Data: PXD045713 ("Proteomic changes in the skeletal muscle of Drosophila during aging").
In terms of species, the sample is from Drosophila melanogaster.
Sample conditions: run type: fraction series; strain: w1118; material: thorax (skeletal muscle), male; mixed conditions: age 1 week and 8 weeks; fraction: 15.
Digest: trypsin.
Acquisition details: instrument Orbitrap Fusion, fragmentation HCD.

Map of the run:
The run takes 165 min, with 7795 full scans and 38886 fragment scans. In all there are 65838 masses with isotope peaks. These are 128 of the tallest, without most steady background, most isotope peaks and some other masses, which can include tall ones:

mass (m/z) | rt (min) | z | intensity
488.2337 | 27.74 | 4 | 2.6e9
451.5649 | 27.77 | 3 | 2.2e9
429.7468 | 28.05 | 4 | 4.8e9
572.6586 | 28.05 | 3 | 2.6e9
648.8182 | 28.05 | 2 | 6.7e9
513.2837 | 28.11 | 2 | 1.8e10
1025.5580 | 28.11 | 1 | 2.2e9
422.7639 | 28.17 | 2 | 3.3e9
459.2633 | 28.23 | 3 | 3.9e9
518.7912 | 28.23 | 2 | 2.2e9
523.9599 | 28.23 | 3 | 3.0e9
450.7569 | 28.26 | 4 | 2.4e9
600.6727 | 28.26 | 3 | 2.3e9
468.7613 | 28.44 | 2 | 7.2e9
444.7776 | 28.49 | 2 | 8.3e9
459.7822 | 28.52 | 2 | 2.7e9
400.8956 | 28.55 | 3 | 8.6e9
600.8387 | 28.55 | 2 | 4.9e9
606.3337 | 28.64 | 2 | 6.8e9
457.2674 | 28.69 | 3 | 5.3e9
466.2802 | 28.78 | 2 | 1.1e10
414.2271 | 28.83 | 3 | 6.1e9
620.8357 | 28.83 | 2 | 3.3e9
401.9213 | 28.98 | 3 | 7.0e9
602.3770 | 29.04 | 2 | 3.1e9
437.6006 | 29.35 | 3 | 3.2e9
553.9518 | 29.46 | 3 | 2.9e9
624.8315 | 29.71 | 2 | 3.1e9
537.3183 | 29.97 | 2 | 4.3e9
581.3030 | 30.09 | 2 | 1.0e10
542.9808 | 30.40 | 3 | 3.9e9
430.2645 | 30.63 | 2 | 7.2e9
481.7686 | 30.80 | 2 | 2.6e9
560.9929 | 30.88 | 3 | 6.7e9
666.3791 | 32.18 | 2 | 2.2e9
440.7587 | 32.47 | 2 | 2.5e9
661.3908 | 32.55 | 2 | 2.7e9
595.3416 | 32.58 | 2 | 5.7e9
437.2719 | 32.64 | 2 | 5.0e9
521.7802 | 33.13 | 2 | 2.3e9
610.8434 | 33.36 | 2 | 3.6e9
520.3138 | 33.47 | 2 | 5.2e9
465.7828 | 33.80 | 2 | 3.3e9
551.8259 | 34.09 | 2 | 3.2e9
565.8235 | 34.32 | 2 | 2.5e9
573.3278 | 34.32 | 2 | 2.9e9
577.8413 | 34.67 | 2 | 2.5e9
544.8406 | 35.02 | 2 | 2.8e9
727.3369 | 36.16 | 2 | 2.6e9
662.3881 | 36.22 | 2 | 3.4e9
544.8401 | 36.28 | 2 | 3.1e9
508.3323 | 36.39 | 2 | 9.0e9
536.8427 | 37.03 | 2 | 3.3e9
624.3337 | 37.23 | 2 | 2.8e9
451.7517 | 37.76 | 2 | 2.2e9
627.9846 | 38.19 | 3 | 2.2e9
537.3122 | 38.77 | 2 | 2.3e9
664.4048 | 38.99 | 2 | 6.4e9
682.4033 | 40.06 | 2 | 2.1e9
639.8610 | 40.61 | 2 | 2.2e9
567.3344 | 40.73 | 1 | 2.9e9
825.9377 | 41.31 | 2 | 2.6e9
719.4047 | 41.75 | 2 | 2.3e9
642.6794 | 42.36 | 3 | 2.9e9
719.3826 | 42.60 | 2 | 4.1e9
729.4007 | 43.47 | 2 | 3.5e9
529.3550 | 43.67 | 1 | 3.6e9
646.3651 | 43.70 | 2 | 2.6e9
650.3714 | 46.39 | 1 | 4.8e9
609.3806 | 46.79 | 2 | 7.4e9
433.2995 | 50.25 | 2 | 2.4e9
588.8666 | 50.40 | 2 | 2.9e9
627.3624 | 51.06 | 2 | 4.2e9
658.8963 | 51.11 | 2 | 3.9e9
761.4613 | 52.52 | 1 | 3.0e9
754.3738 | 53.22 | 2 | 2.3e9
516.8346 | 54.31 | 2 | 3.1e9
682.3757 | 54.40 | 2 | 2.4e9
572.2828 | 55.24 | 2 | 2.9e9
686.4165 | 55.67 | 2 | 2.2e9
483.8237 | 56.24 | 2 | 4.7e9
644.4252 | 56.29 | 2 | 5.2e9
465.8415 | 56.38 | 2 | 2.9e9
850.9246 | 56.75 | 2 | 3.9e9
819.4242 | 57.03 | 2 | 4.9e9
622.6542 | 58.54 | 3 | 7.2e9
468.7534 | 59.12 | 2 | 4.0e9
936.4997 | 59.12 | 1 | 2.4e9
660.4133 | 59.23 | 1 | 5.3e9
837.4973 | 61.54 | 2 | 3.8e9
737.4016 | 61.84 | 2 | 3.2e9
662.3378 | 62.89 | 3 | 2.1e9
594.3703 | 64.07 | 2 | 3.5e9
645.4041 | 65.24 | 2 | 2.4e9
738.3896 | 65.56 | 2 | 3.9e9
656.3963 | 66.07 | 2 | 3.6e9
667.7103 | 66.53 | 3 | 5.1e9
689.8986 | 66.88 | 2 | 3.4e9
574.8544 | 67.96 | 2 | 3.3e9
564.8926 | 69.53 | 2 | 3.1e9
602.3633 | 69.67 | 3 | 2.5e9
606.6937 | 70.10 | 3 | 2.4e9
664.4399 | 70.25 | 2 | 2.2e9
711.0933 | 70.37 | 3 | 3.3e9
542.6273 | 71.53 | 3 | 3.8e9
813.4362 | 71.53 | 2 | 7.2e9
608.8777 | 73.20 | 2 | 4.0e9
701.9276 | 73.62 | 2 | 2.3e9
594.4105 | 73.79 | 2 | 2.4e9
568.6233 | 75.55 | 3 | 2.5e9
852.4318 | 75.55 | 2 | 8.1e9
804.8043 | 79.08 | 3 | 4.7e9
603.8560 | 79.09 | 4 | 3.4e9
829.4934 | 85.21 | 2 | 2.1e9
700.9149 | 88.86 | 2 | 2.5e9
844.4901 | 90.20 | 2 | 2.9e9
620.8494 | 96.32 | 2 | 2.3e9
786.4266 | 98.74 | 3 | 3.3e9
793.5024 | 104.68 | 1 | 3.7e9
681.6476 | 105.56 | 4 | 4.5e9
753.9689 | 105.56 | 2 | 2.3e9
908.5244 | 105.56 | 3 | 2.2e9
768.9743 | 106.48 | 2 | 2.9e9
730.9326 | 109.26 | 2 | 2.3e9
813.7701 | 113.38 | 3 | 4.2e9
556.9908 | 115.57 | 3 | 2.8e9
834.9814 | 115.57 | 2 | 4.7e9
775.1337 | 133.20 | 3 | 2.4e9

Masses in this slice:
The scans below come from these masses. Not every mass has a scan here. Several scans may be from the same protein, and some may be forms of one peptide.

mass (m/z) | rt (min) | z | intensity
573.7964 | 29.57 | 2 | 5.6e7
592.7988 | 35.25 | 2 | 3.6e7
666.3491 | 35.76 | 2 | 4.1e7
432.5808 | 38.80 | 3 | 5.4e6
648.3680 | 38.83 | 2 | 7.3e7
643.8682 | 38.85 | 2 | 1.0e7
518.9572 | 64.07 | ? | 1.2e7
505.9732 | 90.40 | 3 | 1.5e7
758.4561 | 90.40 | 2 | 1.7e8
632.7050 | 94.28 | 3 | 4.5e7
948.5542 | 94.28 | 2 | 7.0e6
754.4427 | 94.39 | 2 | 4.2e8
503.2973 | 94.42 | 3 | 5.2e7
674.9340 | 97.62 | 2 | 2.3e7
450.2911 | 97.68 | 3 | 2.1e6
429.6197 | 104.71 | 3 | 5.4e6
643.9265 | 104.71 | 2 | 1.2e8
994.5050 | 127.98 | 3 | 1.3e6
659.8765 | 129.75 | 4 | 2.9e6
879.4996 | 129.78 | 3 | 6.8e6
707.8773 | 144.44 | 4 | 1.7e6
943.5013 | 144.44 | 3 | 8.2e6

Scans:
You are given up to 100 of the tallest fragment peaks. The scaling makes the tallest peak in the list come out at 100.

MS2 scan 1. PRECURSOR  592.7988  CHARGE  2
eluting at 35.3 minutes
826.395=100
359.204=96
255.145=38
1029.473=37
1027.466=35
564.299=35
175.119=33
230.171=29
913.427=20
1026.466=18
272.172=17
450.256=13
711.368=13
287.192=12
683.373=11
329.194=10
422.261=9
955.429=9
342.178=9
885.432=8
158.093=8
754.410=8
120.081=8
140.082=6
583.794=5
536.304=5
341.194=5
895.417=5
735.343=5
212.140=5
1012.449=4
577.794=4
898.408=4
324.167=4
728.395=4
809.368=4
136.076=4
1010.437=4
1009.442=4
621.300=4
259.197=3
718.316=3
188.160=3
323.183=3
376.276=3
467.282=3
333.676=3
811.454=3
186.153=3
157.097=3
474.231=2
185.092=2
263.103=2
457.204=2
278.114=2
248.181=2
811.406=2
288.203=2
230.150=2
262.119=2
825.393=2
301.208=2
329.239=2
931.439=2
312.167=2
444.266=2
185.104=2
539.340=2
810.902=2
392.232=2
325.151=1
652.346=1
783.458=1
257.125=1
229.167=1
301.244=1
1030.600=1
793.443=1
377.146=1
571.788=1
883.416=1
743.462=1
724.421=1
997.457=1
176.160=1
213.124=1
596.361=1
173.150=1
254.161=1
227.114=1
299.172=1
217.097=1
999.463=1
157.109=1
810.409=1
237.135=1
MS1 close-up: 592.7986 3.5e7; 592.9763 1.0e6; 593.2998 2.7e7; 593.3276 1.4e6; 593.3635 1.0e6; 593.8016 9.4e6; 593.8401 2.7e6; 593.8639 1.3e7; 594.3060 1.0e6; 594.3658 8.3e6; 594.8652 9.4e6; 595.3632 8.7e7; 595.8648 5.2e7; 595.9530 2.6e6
Fragment matches:
175.119 → y1
272.172 → y2
359.204 → y3
474.231 → y4
621.300 → y5
735.343 → y6
898.408 → y7
287.192 → b1
450.256 → b2
564.299 → b3
711.368 → b4
826.395 → b5
913.427 → b6
157.109 → y1-H2O
158.093 → y1-NH3
254.161 → y2-H2O
255.145 → y2-NH3
341.194 → y3-H2O
342.178 → y3-NH3
457.204 → y4-NH3
718.316 → y6-NH3
809.368 → b5-NH3
895.417 → b6-H2O
259.197 → a1
422.261 → a2
536.304 → a3
683.373 → a4
885.432 → a6
583.794 → prec-H2O++
157.097 → internal SP-CO
185.092 → internal SP
262.119 → internal NF
263.103 → internal FD
278.114 → internal YN
377.146 → internal NFD
120.081 → immonium F
136.076 → immonium Y
230.171 → whole tag
Putative peptide: (tmt)-GYNFDSPR (0.99)
From: WD repeat-containing protein 26 homolog (CG7611, Q7K0L4)

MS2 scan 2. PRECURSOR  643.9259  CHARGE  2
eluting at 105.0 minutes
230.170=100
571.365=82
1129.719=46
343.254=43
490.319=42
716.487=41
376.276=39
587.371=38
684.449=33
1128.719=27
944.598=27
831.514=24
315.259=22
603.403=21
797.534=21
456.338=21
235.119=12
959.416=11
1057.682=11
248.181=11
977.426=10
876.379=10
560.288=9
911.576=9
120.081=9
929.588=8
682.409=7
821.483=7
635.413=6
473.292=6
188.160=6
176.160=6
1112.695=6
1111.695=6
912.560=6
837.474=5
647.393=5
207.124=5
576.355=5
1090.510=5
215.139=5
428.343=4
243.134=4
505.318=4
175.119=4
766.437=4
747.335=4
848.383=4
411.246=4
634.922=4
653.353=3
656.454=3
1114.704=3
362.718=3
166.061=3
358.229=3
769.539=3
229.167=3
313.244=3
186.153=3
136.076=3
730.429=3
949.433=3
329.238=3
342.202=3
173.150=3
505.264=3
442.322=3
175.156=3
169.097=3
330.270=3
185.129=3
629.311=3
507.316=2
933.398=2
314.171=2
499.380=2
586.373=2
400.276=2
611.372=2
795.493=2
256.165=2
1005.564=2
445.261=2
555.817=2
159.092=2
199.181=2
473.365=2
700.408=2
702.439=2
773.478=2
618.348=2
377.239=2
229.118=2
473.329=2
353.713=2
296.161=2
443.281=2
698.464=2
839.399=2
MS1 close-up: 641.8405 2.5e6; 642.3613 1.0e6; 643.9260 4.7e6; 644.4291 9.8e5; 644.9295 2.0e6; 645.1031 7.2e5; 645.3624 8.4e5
Fragment matches:
376.276 → y1
490.319 → y2
603.403 → y3
716.487 → y4
831.514 → y5
944.598 → y6
343.254 → b1
456.338 → b2
571.365 → b3
684.449 → b4
797.534 → b5
911.576 → b6
473.292 → y2-NH3
586.373 → y3-NH3
315.259 → a1
428.343 → a2
656.454 → a4
769.539 → a5
634.922 → prec-H2O++
635.413 → prec-NH3++
229.118 → internal LD
342.202 → internal LDL
230.170 → whole tag
Putative peptide: (tmt)-LLDLINK(tmt) (0.99)
From: Tiggrin (Tig, Q9VMD9)

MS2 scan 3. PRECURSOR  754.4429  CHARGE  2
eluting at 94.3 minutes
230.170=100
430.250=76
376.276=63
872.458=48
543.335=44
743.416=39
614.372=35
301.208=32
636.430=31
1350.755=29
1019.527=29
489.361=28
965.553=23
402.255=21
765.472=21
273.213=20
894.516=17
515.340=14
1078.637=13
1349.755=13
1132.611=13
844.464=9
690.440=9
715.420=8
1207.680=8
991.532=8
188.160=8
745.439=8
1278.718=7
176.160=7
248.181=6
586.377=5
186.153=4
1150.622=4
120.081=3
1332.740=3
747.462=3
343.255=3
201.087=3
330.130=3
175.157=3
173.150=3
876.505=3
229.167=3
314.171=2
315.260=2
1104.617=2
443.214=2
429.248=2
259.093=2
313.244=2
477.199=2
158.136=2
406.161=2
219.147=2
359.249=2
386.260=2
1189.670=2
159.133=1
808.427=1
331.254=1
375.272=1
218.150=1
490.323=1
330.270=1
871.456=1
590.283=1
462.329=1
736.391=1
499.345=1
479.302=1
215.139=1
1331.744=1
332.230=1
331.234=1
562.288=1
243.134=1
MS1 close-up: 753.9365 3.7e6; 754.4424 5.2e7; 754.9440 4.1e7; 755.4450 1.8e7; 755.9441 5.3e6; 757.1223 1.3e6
Fragment matches:
376.276 → y1
489.361 → y2
636.430 → y3
765.472 → y4
894.516 → y5
965.553 → y6
1078.637 → y7
1207.680 → y8
301.208 → b1
430.250 → b2
543.335 → b3
614.372 → b4
743.416 → b5
872.458 → b6
1019.527 → b7
1132.611 → b8
359.249 → y1-NH3
747.462 → y4-H2O
876.505 → y5-H2O
1189.670 → y8-H2O
273.213 → a1
402.255 → a2
515.340 → a3
586.377 → a4
715.420 → a5
844.464 → a6
991.532 → a7
1104.617 → a8
745.439 → prec-H2O++
201.087 → internal AE
215.139 → internal EL-CO
243.134 → internal EL
259.093 → internal EE
314.171 → internal ELA
330.130 → internal AEE
406.161 → internal EEF
443.214 → internal ELAE
477.199 → internal AEEF
120.081 → immonium F
230.170 → whole tag
Putative peptide: (tmt)-AELAEEFLK(tmt) (0.99)
From: Ubiquitin-conjugating enzyme E2-18 kDa (Ubc10, Q7K738)

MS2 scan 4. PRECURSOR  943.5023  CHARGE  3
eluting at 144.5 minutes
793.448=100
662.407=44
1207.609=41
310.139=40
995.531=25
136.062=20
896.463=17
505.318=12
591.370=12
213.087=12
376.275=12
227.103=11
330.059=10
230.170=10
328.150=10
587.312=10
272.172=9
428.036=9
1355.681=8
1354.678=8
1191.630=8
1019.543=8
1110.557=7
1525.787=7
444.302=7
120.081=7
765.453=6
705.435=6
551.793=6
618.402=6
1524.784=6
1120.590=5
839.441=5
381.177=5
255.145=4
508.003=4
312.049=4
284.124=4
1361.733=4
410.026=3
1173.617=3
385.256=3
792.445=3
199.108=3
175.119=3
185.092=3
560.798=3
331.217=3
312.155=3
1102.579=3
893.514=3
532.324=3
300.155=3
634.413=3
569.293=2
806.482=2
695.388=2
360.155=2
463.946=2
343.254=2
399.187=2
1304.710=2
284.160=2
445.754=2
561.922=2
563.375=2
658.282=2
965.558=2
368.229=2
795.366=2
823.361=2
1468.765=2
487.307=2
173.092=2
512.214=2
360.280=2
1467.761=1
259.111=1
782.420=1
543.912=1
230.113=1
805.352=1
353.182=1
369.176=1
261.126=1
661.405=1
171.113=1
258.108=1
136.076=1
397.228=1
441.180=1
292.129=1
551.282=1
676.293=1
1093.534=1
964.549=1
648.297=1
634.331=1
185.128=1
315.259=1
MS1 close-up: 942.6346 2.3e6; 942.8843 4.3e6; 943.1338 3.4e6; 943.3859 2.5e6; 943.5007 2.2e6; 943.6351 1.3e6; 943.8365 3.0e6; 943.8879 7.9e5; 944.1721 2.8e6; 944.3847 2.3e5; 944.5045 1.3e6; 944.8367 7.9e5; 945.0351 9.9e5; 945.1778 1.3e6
Fragment matches:
175.119 → y1
272.172 → y2
385.256 → y3
532.324 → y4
695.388 → y5
782.420 → y6
839.441 → y7
896.463 → y8
995.531 → y9
1110.557 → y10
1207.609 → y11
1354.678 → y12
1467.761 → y13
1524.784 → y14
331.217 → b1
444.302 → b2
591.370 → b3
662.407 → b4
793.448 → b5
1019.543 → b7
1120.590 → b8
1191.630 → b9
1304.710 → b10
1361.733 → b11
255.145 → y2-NH3
368.229 → y3-NH3
1093.534 → y10-NH3
1102.579 → b8-H2O
1173.617 → b9-H2O
563.375 → a3
634.413 → a4
765.453 → a5
171.113 → internal IG
173.092 → internal TA
185.092 → internal PD-CO
185.128 → internal AI
199.108 → internal PE-CO
213.087 → internal PD
227.103 → internal PE
310.139 → internal PET-H2O
312.155 → internal PDV
328.150 → internal PET
360.155 → internal FPD
369.176 → internal PDVG
399.187 → internal PETA
569.293 → internal PETAIG
120.081 → immonium F
136.076 → immonium Y
230.170 → whole tag
1355.681 → y12 M+1
1468.765 → y13 M+1
1525.787 → y14 M+1
Putative peptide: (tmt)-TLFAMPETAIGLFPDVGGSYFLPR (0.99)
From: 3-hydroxyisobutyryl-CoA hydrolase, mitochondrial (Hibch, Q86BP1)

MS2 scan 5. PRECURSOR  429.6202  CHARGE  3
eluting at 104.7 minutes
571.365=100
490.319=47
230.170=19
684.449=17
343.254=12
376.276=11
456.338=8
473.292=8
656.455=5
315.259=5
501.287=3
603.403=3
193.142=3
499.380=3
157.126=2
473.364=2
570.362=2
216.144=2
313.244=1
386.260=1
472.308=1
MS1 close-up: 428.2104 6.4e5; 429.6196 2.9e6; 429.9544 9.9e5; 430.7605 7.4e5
Same neutral mass as scan 2, at another charge and at about the same time. The peaks in common include that scan's b1, b2, b3, b4, y1, y2 and y3.
Fragment matches:
376.276 → y1
490.319 → y2
603.403 → y3
343.254 → b1
456.338 → b2
571.365 → b3
684.449 → b4
472.308 → y2-H2O
473.292 → y2-NH3
315.259 → a1
656.455 → a4
230.170 → whole tag
Putative peptide: (tmt)-LLDLINK(tmt) (0.99)
From: Tiggrin (Tig, Q9VMD9)

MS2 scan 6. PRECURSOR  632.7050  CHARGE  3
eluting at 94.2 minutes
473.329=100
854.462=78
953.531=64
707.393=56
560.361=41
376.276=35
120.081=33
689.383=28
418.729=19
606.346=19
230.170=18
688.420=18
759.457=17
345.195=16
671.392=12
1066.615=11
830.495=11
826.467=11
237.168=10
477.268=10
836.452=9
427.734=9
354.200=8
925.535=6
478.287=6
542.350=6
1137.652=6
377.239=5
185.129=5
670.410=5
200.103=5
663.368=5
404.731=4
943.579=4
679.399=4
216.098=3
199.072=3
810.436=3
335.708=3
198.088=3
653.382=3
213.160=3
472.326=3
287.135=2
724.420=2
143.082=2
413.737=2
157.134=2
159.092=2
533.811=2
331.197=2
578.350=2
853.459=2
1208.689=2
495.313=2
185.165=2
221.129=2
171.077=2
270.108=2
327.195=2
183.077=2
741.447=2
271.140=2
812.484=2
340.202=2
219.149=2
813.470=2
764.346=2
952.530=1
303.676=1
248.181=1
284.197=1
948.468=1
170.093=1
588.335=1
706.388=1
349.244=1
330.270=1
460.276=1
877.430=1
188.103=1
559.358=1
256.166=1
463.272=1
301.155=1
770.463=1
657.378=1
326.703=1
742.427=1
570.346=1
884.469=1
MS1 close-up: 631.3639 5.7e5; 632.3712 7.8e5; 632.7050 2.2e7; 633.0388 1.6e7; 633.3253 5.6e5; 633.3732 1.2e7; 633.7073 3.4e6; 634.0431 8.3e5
Fragment matches:
376.276 → y1
473.329 → y2
237.168 → y2++
560.361 → y3
688.420 → y4
759.457 → y5
830.495 → y6
943.579 → y7
377.239 → b1
478.287 → b2
606.346 → b3
707.393 → b4
854.462 → b5
953.531 → b6
1066.615 → b7
1137.652 → b8
1208.689 → b9
542.350 → y3-H2O
670.410 → y4-H2O
671.392 → y4-NH3
335.708 → y4-H2O++
741.447 → y5-H2O
742.427 → y5-NH3
812.484 → y6-H2O
813.470 → y6-NH3
460.276 → b2-H2O
588.335 → b3-H2O
689.383 → b4-H2O
836.452 → b5-H2O
349.244 → a1
578.350 → a3
679.399 → a4
826.467 → a5
925.535 → a6
143.082 → internal AA
157.134 → internal LA-CO
185.129 → internal LA
185.165 → internal VL-CO
188.103 → internal QS-CO
198.088 → internal QS-H2O
200.103 → internal AQ
213.160 → internal VL
216.098 → internal QS
256.166 → internal LAA
271.140 → internal AAQ
284.197 → internal VLA
287.135 → internal AQS
120.081 → immonium F
230.170 → whole tag
Putative peptide: (tmt)-FTQTFVLAAQSPK(tmt) (0.99)
From: Rasputin (rin, Q9NH72)

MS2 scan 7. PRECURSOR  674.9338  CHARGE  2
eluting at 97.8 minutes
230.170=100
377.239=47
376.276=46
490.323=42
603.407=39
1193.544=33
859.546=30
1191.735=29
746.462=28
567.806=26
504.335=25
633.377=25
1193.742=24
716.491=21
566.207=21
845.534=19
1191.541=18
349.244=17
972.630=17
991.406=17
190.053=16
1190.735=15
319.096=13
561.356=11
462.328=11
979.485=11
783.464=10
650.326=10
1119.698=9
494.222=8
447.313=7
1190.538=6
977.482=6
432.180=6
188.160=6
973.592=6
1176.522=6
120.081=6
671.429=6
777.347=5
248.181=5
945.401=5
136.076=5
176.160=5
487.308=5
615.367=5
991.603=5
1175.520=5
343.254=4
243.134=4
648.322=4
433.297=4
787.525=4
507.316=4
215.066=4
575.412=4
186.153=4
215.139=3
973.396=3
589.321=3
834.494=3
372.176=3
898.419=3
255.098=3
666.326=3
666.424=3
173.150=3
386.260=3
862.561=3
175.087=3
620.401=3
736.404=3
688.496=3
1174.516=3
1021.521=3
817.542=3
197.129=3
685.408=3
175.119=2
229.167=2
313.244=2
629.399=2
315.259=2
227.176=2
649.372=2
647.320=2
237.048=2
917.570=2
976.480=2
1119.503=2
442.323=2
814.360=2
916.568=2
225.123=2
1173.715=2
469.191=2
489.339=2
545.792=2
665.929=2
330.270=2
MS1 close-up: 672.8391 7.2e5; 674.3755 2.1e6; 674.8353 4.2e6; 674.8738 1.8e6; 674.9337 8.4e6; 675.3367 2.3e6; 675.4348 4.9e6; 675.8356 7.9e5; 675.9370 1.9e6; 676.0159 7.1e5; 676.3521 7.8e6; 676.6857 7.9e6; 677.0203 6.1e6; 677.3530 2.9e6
Fragment matches:
376.276 → y1
504.335 → y2
633.377 → y3
746.462 → y4
859.546 → y5
972.630 → y6
377.239 → b1
490.323 → b2
603.407 → b3
716.491 → b4
845.534 → b5
973.592 → b6
487.308 → y2-NH3
615.367 → y3-H2O
349.244 → a1
462.328 → a2
575.412 → a3
688.496 → a4
817.542 → a5
665.929 → prec-H2O++
666.424 → prec-NH3++
215.139 → internal LE-CO
225.123 → internal LE-H2O
227.176 → internal IL
243.134 → internal LE
120.081 → immonium F
230.170 → whole tag
Putative peptide: (tmt)-FILLEQK(tmt) (0.99)
From: WD repeat-containing protein 26 homolog (CG7611, Q7K0L4)

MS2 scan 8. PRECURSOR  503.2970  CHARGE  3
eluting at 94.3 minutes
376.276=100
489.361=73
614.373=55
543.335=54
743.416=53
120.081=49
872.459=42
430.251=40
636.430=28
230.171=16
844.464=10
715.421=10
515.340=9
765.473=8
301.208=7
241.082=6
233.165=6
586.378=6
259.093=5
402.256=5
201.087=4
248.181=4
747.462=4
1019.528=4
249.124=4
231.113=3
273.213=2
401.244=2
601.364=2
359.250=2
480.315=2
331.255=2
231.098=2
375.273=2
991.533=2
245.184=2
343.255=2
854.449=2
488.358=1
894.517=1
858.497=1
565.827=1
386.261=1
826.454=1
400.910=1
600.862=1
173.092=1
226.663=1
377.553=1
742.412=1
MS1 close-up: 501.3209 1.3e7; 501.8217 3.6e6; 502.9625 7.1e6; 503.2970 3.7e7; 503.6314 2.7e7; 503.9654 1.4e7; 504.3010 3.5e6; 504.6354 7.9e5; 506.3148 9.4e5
Same neutral mass as scan 3, in a different charge state and at about the same time. Recurring here: that scan's b5, b6, b7, y1, y2, y3, y4 and y5.
Fragment matches:
376.276 → y1
489.361 → y2
245.184 → y2++
636.430 → y3
765.473 → y4
894.517 → y5
301.208 → b1
430.251 → b2
543.335 → b3
614.373 → b4
743.416 → b5
872.459 → b6
1019.528 → b7
359.250 → y1-NH3
747.462 → y4-H2O
854.449 → b6-H2O
273.213 → a1
402.256 → a2
515.340 → a3
586.378 → a4
715.421 → a5
844.464 → a6
991.533 → a7
173.092 → internal AE-CO
201.087 → internal AE
231.098 → internal EE-CO
241.082 → internal EE-H2O
259.093 → internal EE
120.081 → immonium F
230.171 → whole tag
Putative peptide: (tmt)-AELAEEFLK(tmt) (0.99)
From: Ubiquitin-conjugating enzyme E2-18 kDa (Ubc10, Q7K738)

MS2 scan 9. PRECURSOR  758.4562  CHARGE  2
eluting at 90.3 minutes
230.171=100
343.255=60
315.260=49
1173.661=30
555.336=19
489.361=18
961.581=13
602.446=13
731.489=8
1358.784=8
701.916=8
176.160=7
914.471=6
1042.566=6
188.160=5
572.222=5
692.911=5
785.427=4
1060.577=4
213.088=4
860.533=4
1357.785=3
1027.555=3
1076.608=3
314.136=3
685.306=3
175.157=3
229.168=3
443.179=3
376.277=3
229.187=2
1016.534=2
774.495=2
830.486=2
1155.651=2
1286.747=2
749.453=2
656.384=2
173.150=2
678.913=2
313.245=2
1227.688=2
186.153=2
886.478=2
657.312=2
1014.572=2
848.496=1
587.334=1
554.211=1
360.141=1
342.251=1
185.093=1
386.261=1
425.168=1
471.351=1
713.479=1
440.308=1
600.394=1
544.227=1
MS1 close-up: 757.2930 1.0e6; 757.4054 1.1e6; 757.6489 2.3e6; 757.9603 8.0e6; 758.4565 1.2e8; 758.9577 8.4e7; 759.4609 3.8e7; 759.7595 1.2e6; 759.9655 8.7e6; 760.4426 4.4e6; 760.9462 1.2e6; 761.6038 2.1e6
Fragment matches:
489.361 → y2
602.446 → y3
731.489 → y4
860.533 → y5
961.581 → y6
1076.608 → y7
1173.661 → y8
587.334 → y8++
343.255 → b1
440.308 → b2
555.336 → b3
656.384 → b4
785.427 → b5
914.471 → b6
1027.555 → b7
692.911 → b8++
471.351 → y2-H2O
713.479 → y4-H2O
1155.651 → y8-H2O
315.260 → a1
886.478 → a6
749.453 → prec-H2O++
185.093 → internal PD-CO
213.088 → internal PD
314.136 → internal PDT
360.141 → internal TEE
443.179 → internal PDTE
572.222 → internal PDTEE
600.394 → internal ELK(tmt)
685.306 → internal PDTEEL
230.171 → whole tag
Putative peptide: (tmt)-LPDTEELK(tmt)L (0.99)
From: 3-hydroxyisobutyryl-CoA hydrolase, mitochondrial (Hibch, Q86BP1)

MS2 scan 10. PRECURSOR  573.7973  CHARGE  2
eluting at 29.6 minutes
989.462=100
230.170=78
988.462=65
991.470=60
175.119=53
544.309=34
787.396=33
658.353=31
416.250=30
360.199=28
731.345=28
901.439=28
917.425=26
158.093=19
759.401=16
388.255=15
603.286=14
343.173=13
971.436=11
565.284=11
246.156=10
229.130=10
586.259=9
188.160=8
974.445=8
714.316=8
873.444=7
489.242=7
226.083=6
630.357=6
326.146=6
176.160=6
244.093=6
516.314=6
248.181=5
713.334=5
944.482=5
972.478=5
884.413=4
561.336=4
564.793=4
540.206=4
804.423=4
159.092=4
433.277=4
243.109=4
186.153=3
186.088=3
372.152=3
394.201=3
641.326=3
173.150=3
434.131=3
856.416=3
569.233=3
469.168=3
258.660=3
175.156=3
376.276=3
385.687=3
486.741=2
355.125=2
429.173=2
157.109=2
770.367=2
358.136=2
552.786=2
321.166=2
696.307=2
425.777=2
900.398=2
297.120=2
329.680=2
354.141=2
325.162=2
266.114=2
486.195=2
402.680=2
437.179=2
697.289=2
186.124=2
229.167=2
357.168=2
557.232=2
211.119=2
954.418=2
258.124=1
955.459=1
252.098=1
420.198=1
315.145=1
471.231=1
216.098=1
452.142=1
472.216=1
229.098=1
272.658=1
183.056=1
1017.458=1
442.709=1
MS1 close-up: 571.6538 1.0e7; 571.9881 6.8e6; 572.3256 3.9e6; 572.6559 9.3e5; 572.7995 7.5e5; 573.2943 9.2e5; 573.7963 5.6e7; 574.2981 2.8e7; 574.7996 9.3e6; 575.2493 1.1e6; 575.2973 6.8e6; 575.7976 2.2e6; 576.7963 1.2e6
Fragment matches:
175.119 → y1
246.156 → y2
360.199 → y3
489.242 → y4
603.286 → y5
731.345 → y6
416.250 → b1
544.309 → b2
658.353 → b3
787.396 → b4
901.439 → b5
972.478 → b6
157.109 → y1-H2O
158.093 → y1-NH3
229.130 → y2-NH3
343.173 → y3-NH3
471.231 → y4-H2O
472.216 → y4-NH3
586.259 → y5-NH3
713.334 → y6-H2O
714.316 → y6-NH3
357.168 → y6-H2O++
641.326 → b3-NH3
770.367 → b4-NH3
884.413 → b5-NH3
388.255 → a1
516.314 → a2
630.357 → a3
759.401 → a4
873.444 → a5
944.482 → a6
564.793 → prec-H2O++
565.284 → prec-NH3++
186.088 → internal NA
216.098 → internal NE-CO
226.083 → internal NE-H2O
243.109 → internal QN
244.093 → internal NE
354.141 → internal QNE-H2O
358.136 → internal NEN
372.152 → internal QNE
429.173 → internal NENA
486.195 → internal QNEN
159.092 → immonium W
230.170 → whole tag
Putative peptide: (tmt)-WQNENAR (0.99)
From: Tiggrin (Tig, Q9VMD9)

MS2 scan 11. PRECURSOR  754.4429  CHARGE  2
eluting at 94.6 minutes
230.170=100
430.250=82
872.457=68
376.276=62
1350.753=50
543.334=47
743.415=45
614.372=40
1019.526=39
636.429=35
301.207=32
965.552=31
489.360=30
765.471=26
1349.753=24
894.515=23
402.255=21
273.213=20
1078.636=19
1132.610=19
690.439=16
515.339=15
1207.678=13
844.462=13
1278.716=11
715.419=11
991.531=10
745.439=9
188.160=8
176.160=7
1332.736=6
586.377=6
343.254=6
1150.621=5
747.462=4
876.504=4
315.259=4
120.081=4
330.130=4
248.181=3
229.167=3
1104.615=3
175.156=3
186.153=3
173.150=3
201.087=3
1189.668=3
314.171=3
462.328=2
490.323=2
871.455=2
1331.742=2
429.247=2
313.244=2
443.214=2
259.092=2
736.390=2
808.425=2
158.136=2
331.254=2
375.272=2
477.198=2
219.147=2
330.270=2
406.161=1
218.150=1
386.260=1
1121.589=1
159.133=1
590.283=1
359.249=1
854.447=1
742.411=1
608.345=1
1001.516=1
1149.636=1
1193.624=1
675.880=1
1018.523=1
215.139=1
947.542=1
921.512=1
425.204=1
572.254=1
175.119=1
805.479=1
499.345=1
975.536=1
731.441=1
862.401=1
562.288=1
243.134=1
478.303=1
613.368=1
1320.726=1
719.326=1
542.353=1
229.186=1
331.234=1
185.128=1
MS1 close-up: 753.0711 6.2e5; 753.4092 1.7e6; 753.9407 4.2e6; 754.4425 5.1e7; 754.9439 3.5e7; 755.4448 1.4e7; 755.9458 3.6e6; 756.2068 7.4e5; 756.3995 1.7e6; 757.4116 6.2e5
Same precursor as scan 3 and at about the same time. The peaks in common include that scan's y1, y2, y3, y4, y5, y6, y7 and y8.
Fragment matches:
376.276 → y1
489.360 → y2
636.429 → y3
765.471 → y4
894.515 → y5
965.552 → y6
1078.636 → y7
1207.678 → y8
301.207 → b1
430.250 → b2
543.334 → b3
614.372 → b4
743.415 → b5
872.457 → b6
1019.526 → b7
1132.610 → b8
359.249 → y1-NH3
747.462 → y4-H2O
876.504 → y5-H2O
947.542 → y6-H2O
1189.668 → y8-H2O
854.447 → b6-H2O
1001.516 → b7-H2O
273.213 → a1
402.255 → a2
515.339 → a3
586.377 → a4
715.419 → a5
844.462 → a6
991.531 → a7
1104.615 → a8
745.439 → prec-H2O++
185.128 → internal LA
201.087 → internal AE
215.139 → internal EL-CO
243.134 → internal EL
259.092 → internal EE
314.171 → internal ELA
330.130 → internal AEE
406.161 → internal EEF
443.214 → internal ELAE
477.198 → internal AEEF
120.081 → immonium F
230.170 → whole tag
Putative peptide: (tmt)-AELAEEFLK(tmt) (0.99)
From: Ubiquitin-conjugating enzyme E2-18 kDa (Ubc10, Q7K738)

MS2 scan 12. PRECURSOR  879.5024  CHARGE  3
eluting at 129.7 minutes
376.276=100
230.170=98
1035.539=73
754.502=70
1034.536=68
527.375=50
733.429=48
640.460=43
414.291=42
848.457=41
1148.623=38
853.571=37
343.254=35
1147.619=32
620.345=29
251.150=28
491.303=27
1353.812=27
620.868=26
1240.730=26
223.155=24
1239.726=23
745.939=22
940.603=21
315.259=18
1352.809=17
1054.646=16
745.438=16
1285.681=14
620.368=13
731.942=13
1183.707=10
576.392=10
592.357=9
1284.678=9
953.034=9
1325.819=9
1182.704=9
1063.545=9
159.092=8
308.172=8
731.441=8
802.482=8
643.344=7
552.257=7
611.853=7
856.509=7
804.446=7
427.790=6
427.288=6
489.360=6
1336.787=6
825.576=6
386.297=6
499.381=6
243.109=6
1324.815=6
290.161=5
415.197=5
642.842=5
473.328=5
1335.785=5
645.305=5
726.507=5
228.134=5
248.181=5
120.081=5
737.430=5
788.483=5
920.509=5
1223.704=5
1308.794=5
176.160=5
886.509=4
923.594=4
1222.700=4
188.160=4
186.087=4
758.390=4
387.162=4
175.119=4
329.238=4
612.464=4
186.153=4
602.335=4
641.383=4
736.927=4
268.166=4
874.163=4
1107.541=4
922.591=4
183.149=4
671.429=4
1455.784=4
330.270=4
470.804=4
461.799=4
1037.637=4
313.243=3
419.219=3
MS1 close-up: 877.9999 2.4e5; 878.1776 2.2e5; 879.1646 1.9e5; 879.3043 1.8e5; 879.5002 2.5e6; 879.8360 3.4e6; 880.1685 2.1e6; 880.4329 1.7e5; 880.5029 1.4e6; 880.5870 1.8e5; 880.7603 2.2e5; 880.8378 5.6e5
Fragment matches:
376.276 → y1
491.303 → y2
620.345 → y3
733.429 → y4
848.457 → y5
1034.536 → y6
1147.619 → y7
1284.678 → y8
642.842 → y8++
343.254 → b1
414.291 → b2
527.375 → b3
640.460 → b4
754.502 → b5
853.571 → b6
940.603 → b7
1054.646 → b8
1182.704 → b9
1239.726 → b10
1352.809 → b11
745.438 → b12++
602.335 → y3-H2O
922.591 → b7-H2O
1222.700 → b10-NH3
1335.785 → b11-NH3
736.927 → b12-NH3++
886.509 → b14-NH3++
315.259 → a1
386.297 → a2
499.381 → a3
612.464 → a4
726.507 → a5
825.576 → a6
1324.815 → a11
186.087 → internal QG
223.155 → internal LH-CO
228.134 → internal LN
243.109 → internal NQ
251.150 → internal LH
308.172 → internal GLH
387.162 → internal SNQG
415.197 → internal LWD
552.257 → internal HLWD
159.092 → immonium W
230.170 → whole tag
643.344 → y8++ M+1
737.430 → b12-NH3++ M+1
745.939 → b12++ M+1
1035.539 → y6 M+1
1148.623 → y7 M+1
1183.707 → b9 M+1
1223.704 → b10-NH3 M+1
1240.730 → b10 M+1
1285.681 → y8 M+1
1325.819 → a11 M+1
1336.787 → b11-NH3 M+1
1353.812 → b11 M+1
Putative peptide: (tmt)-LALLNVSNQGLHLWDIEDK(tmt) (0.99)
From: WD repeat-containing protein 26 homolog (CG7611, Q7K0L4)

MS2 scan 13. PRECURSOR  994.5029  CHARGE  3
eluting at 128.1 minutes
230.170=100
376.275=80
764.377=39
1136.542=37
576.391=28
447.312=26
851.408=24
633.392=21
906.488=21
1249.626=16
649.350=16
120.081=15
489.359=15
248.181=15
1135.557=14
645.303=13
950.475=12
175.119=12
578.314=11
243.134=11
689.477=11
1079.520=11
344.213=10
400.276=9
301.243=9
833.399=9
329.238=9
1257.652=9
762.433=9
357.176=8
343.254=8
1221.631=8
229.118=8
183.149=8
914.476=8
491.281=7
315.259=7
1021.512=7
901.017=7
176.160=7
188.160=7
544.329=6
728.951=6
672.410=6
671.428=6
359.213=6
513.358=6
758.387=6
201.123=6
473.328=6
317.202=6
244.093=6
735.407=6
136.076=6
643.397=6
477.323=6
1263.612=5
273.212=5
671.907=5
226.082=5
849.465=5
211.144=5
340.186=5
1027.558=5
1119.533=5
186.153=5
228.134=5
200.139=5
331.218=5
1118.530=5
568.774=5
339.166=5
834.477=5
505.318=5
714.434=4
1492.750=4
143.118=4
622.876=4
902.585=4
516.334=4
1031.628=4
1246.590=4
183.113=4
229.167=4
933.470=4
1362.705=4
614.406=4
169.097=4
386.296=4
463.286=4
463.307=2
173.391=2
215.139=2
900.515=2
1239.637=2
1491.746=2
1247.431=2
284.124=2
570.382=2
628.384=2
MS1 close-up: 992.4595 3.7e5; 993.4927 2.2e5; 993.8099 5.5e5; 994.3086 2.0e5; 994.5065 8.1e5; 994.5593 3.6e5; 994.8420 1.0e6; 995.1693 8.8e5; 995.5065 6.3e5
Fragment matches:
376.275 → y1
447.312 → y2
633.392 → y3
317.202 → y3++
762.433 → y4
849.465 → y5
906.488 → y6
1021.512 → y7
1135.557 → y8
1263.612 → y9
344.213 → b1
491.281 → b2
578.314 → b3
649.350 → b4
764.377 → b5
851.408 → b6
950.475 → b7
1079.520 → b8
1136.542 → b9
1249.626 → b10
1362.705 → b11
1491.746 → b12
1246.590 → y9-NH3
914.476 → y14-H2O++
833.399 → b6-H2O
1118.530 → b9-H2O
463.286 → a2
1221.631 → a10
200.139 → internal NL-CO
201.123 → internal VE-CO
215.139 → internal LE-CO
226.082 → internal EN-H2O
228.134 → internal NL
229.118 → internal VE
243.134 → internal LE
244.093 → internal EN
339.166 → internal LEN-H2O
357.176 → internal LEN
120.081 → immonium F
230.170 → whole tag
1119.533 → b9-H2O M+1
Putative peptide: (tmt)-NFSADSVEGILENLQNDGSEWAK(tmt) (0.99)
From: 3-hydroxyisobutyryl-CoA hydrolase, mitochondrial (Hibch, Q86BP1)

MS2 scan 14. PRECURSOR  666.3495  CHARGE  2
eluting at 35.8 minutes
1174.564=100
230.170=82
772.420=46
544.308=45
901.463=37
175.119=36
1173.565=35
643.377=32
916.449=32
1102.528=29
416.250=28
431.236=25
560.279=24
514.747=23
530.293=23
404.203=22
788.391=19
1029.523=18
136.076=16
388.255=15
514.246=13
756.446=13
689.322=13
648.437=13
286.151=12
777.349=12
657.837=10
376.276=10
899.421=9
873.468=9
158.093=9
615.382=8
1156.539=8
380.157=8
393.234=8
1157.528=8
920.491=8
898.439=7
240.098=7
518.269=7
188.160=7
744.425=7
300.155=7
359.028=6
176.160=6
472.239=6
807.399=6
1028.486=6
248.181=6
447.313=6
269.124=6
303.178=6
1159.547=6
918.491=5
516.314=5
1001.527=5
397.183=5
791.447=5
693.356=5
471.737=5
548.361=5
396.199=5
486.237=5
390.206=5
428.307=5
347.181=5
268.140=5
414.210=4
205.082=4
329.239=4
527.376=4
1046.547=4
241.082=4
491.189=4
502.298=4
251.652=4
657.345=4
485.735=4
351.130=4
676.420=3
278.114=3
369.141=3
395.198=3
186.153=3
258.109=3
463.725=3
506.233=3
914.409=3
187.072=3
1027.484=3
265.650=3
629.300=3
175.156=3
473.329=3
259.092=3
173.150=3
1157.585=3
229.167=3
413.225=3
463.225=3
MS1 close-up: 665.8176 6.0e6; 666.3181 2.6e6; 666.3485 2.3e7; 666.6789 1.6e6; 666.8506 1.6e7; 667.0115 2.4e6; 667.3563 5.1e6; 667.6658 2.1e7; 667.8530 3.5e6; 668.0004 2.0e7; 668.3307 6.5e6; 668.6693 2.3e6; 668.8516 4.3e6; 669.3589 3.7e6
Fragment matches:
175.119 → y1
303.178 → y2
431.236 → y3
560.279 → y4
689.322 → y5
788.391 → y6
916.449 → y7
416.250 → b1
544.308 → b2
643.377 → b3
772.420 → b4
901.463 → b5
1029.523 → b6
1157.585 → b7
158.093 → y1-NH3
286.151 → y2-NH3
413.225 → y3-H2O
414.210 → y3-NH3
898.439 → y7-H2O
899.421 → y7-NH3
388.255 → a1
516.314 → a2
615.382 → a3
744.425 → a4
873.468 → a5
1001.527 → a6
657.345 → prec-H2O++
657.837 → prec-NH3++
230.170 → whole tag
Putative peptide: (tmt)-WQVEEQQR (0.99)
From: Tiggrin (Tig, Q9VMD9)

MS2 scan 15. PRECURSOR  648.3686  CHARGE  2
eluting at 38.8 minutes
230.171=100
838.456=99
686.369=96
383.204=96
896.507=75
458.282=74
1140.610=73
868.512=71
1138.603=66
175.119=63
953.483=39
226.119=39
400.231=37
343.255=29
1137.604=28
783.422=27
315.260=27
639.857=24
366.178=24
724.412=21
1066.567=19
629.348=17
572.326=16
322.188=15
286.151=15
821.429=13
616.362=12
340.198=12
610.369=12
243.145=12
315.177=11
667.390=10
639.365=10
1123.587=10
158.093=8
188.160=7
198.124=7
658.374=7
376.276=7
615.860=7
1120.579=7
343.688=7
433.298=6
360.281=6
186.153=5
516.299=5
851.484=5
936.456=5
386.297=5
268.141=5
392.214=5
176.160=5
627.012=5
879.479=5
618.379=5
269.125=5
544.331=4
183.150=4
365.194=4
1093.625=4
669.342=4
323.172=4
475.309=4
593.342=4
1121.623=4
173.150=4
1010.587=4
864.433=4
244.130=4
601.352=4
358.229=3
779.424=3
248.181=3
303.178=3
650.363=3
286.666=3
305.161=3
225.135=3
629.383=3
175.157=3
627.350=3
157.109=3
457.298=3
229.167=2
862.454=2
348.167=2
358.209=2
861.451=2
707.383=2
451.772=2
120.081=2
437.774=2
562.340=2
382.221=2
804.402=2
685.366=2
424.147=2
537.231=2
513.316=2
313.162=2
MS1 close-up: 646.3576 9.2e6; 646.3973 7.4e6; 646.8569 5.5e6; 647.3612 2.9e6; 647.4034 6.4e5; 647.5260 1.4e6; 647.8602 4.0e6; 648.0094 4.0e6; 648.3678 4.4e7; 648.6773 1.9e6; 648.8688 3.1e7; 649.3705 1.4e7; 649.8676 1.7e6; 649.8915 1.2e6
Fragment matches:
175.119 → y1
303.178 → y2
400.231 → y3
513.316 → y4
610.369 → y5
667.390 → y6
724.412 → y7
838.456 → y8
953.483 → y9
343.255 → b1
458.282 → b2
572.326 → b3
629.348 → b4
686.369 → b5
783.422 → b6
896.507 → b7
1121.623 → b9
157.109 → y1-H2O
158.093 → y1-NH3
286.151 → y2-NH3
382.221 → y3-H2O
383.204 → y3-NH3
593.342 → y5-NH3
650.363 → y6-NH3
707.383 → y7-NH3
821.429 → y8-NH3
936.456 → y9-NH3
669.342 → b5-NH3
879.479 → b7-NH3
315.260 → a1
544.331 → a3
601.352 → a4
658.374 → a5
868.512 → a7
1093.625 → a9
639.365 → prec-H2O++
639.857 → prec-NH3++
198.124 → internal PQ-CO
226.119 → internal PQ
230.171 → whole tag
Putative peptide: (tmt)-LDNGGPLPQR (0.99)
From: Rasputin (rin, Q9NH72)

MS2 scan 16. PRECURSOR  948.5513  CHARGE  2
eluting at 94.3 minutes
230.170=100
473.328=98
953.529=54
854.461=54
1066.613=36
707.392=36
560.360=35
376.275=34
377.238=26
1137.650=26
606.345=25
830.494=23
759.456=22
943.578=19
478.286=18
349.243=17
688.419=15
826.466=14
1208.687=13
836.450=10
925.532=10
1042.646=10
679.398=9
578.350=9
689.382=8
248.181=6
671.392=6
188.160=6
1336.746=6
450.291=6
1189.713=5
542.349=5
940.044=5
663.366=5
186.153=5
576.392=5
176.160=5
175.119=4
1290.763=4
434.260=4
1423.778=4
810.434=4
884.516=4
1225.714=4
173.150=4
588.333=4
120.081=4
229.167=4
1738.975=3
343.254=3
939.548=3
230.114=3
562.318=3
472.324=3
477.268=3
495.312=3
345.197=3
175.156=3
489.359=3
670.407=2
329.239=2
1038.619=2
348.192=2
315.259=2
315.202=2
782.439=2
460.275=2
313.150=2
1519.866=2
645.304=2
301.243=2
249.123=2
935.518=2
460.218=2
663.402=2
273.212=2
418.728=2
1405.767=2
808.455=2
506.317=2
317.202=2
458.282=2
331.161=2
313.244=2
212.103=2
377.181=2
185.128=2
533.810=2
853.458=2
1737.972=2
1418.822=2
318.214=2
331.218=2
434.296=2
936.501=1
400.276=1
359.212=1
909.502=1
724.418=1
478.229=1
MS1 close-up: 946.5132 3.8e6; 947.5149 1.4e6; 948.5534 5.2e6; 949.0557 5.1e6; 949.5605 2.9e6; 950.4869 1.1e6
The same neutral mass as scan 6, at another charge and at about the same time. The peaks in common include that scan's b9, y1, y2, y3, y4, y5, y6 and y7.
Fragment matches:
376.275 → y1
473.328 → y2
560.360 → y3
688.419 → y4
759.456 → y5
830.494 → y6
943.578 → y7
1042.646 → y8
1189.713 → y9
1290.763 → y10
1418.822 → y11
1519.866 → y12
377.238 → b1
478.286 → b2
606.345 → b3
707.392 → b4
854.461 → b5
953.529 → b6
1066.613 → b7
1137.650 → b8
1208.687 → b9
1336.746 → b10
1423.778 → b11
542.349 → y3-H2O
670.407 → y4-H2O
671.392 → y4-NH3
460.275 → b2-H2O
588.333 → b3-H2O
689.382 → b4-H2O
836.450 → b5-H2O
935.518 → b6-H2O
936.501 → b6-NH3
1405.767 → b11-H2O
349.243 → a1
450.291 → a2
578.350 → a3
679.398 → a4
826.466 → a5
925.532 → a6
1038.619 → a7
939.548 → prec-H2O++
940.044 → prec-NH3++
185.128 → internal LA
212.103 → internal TQ-H2O
230.114 → internal TQ
249.123 → internal TF
313.150 → internal QSP
331.161 → internal TQT
348.192 → internal TFV
377.181 → internal QTF
478.229 → internal TQTF
120.081 → immonium F
230.170 → whole tag
Putative peptide: (tmt)-FTQTFVLAAQSPK(tmt) (0.99)
From: Rasputin (rin, Q9NH72)

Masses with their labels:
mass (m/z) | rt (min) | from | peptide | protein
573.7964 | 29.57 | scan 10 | (tmt)-WQNENAR | Tig
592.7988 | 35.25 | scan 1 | (tmt)-GYNFDSPR | CG7611
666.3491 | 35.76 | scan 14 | (tmt)-WQVEEQQR | Tig
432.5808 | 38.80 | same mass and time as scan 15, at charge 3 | (tmt)-LDNGGPLPQR | rin
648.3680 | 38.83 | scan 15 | (tmt)-LDNGGPLPQR | rin
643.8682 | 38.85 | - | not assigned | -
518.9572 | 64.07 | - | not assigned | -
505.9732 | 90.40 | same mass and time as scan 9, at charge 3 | (tmt)-LPDTEELK(tmt)L | Hibch
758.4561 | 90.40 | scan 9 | (tmt)-LPDTEELK(tmt)L | Hibch
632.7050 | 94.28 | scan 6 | (tmt)-FTQTFVLAAQSPK(tmt) | rin
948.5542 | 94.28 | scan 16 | (tmt)-FTQTFVLAAQSPK(tmt) | rin
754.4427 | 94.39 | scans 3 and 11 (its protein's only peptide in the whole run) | (tmt)-AELAEEFLK(tmt) | Ubc10 (rests on one peptide)
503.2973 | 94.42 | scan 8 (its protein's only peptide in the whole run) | (tmt)-AELAEEFLK(tmt) | Ubc10 (rests on one peptide)
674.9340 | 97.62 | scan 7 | (tmt)-FILLEQK(tmt) | CG7611
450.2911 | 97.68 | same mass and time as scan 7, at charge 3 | (tmt)-FILLEQK(tmt) | CG7611
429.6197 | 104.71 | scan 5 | (tmt)-LLDLINK(tmt) | Tig
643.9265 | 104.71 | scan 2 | (tmt)-LLDLINK(tmt) | Tig
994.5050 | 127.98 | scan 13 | (tmt)-NFSADSVEGILENLQNDGSEWAK(tmt) | Hibch
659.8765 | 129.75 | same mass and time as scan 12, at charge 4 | (tmt)-LALLNVSNQGLHLWDIEDK(tmt) | CG7611
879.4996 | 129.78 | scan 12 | (tmt)-LALLNVSNQGLHLWDIEDK(tmt) | CG7611
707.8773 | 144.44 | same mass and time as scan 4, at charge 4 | (tmt)-TLFAMPETAIGLFPDVGGSYFLPR | Hibch
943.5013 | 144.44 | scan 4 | (tmt)-TLFAMPETAIGLFPDVGGSYFLPR | Hibch

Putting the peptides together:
- Scans 1, 7 and 12: 3 peptides of WD repeat-containing protein 26 homolog (CG7611, Q7K0L4). These scans cover residues 172-178, 471-478 and 501-519 of its 630 residues.
- Scans 2, 5, 10 and 14: 3 peptides of Tiggrin (Tig, Q9VMD9). These scans cover residues 422-428, 864-870 and 1366-1373 of its 2188 residues.
- Scans 4, 9 and 13: 3 peptides of 3-hydroxyisobutyryl-CoA hydrolase, mitochondrial (Hibch, Q86BP1). These scans cover residues 168-191, 270-292 and 378-386 of its 386 residues.
- Scans 6, 15 and 16: 2 peptides of Rasputin (rin, Q9NH72). These scans cover residues 106-118 and 458-467 of its 690 residues.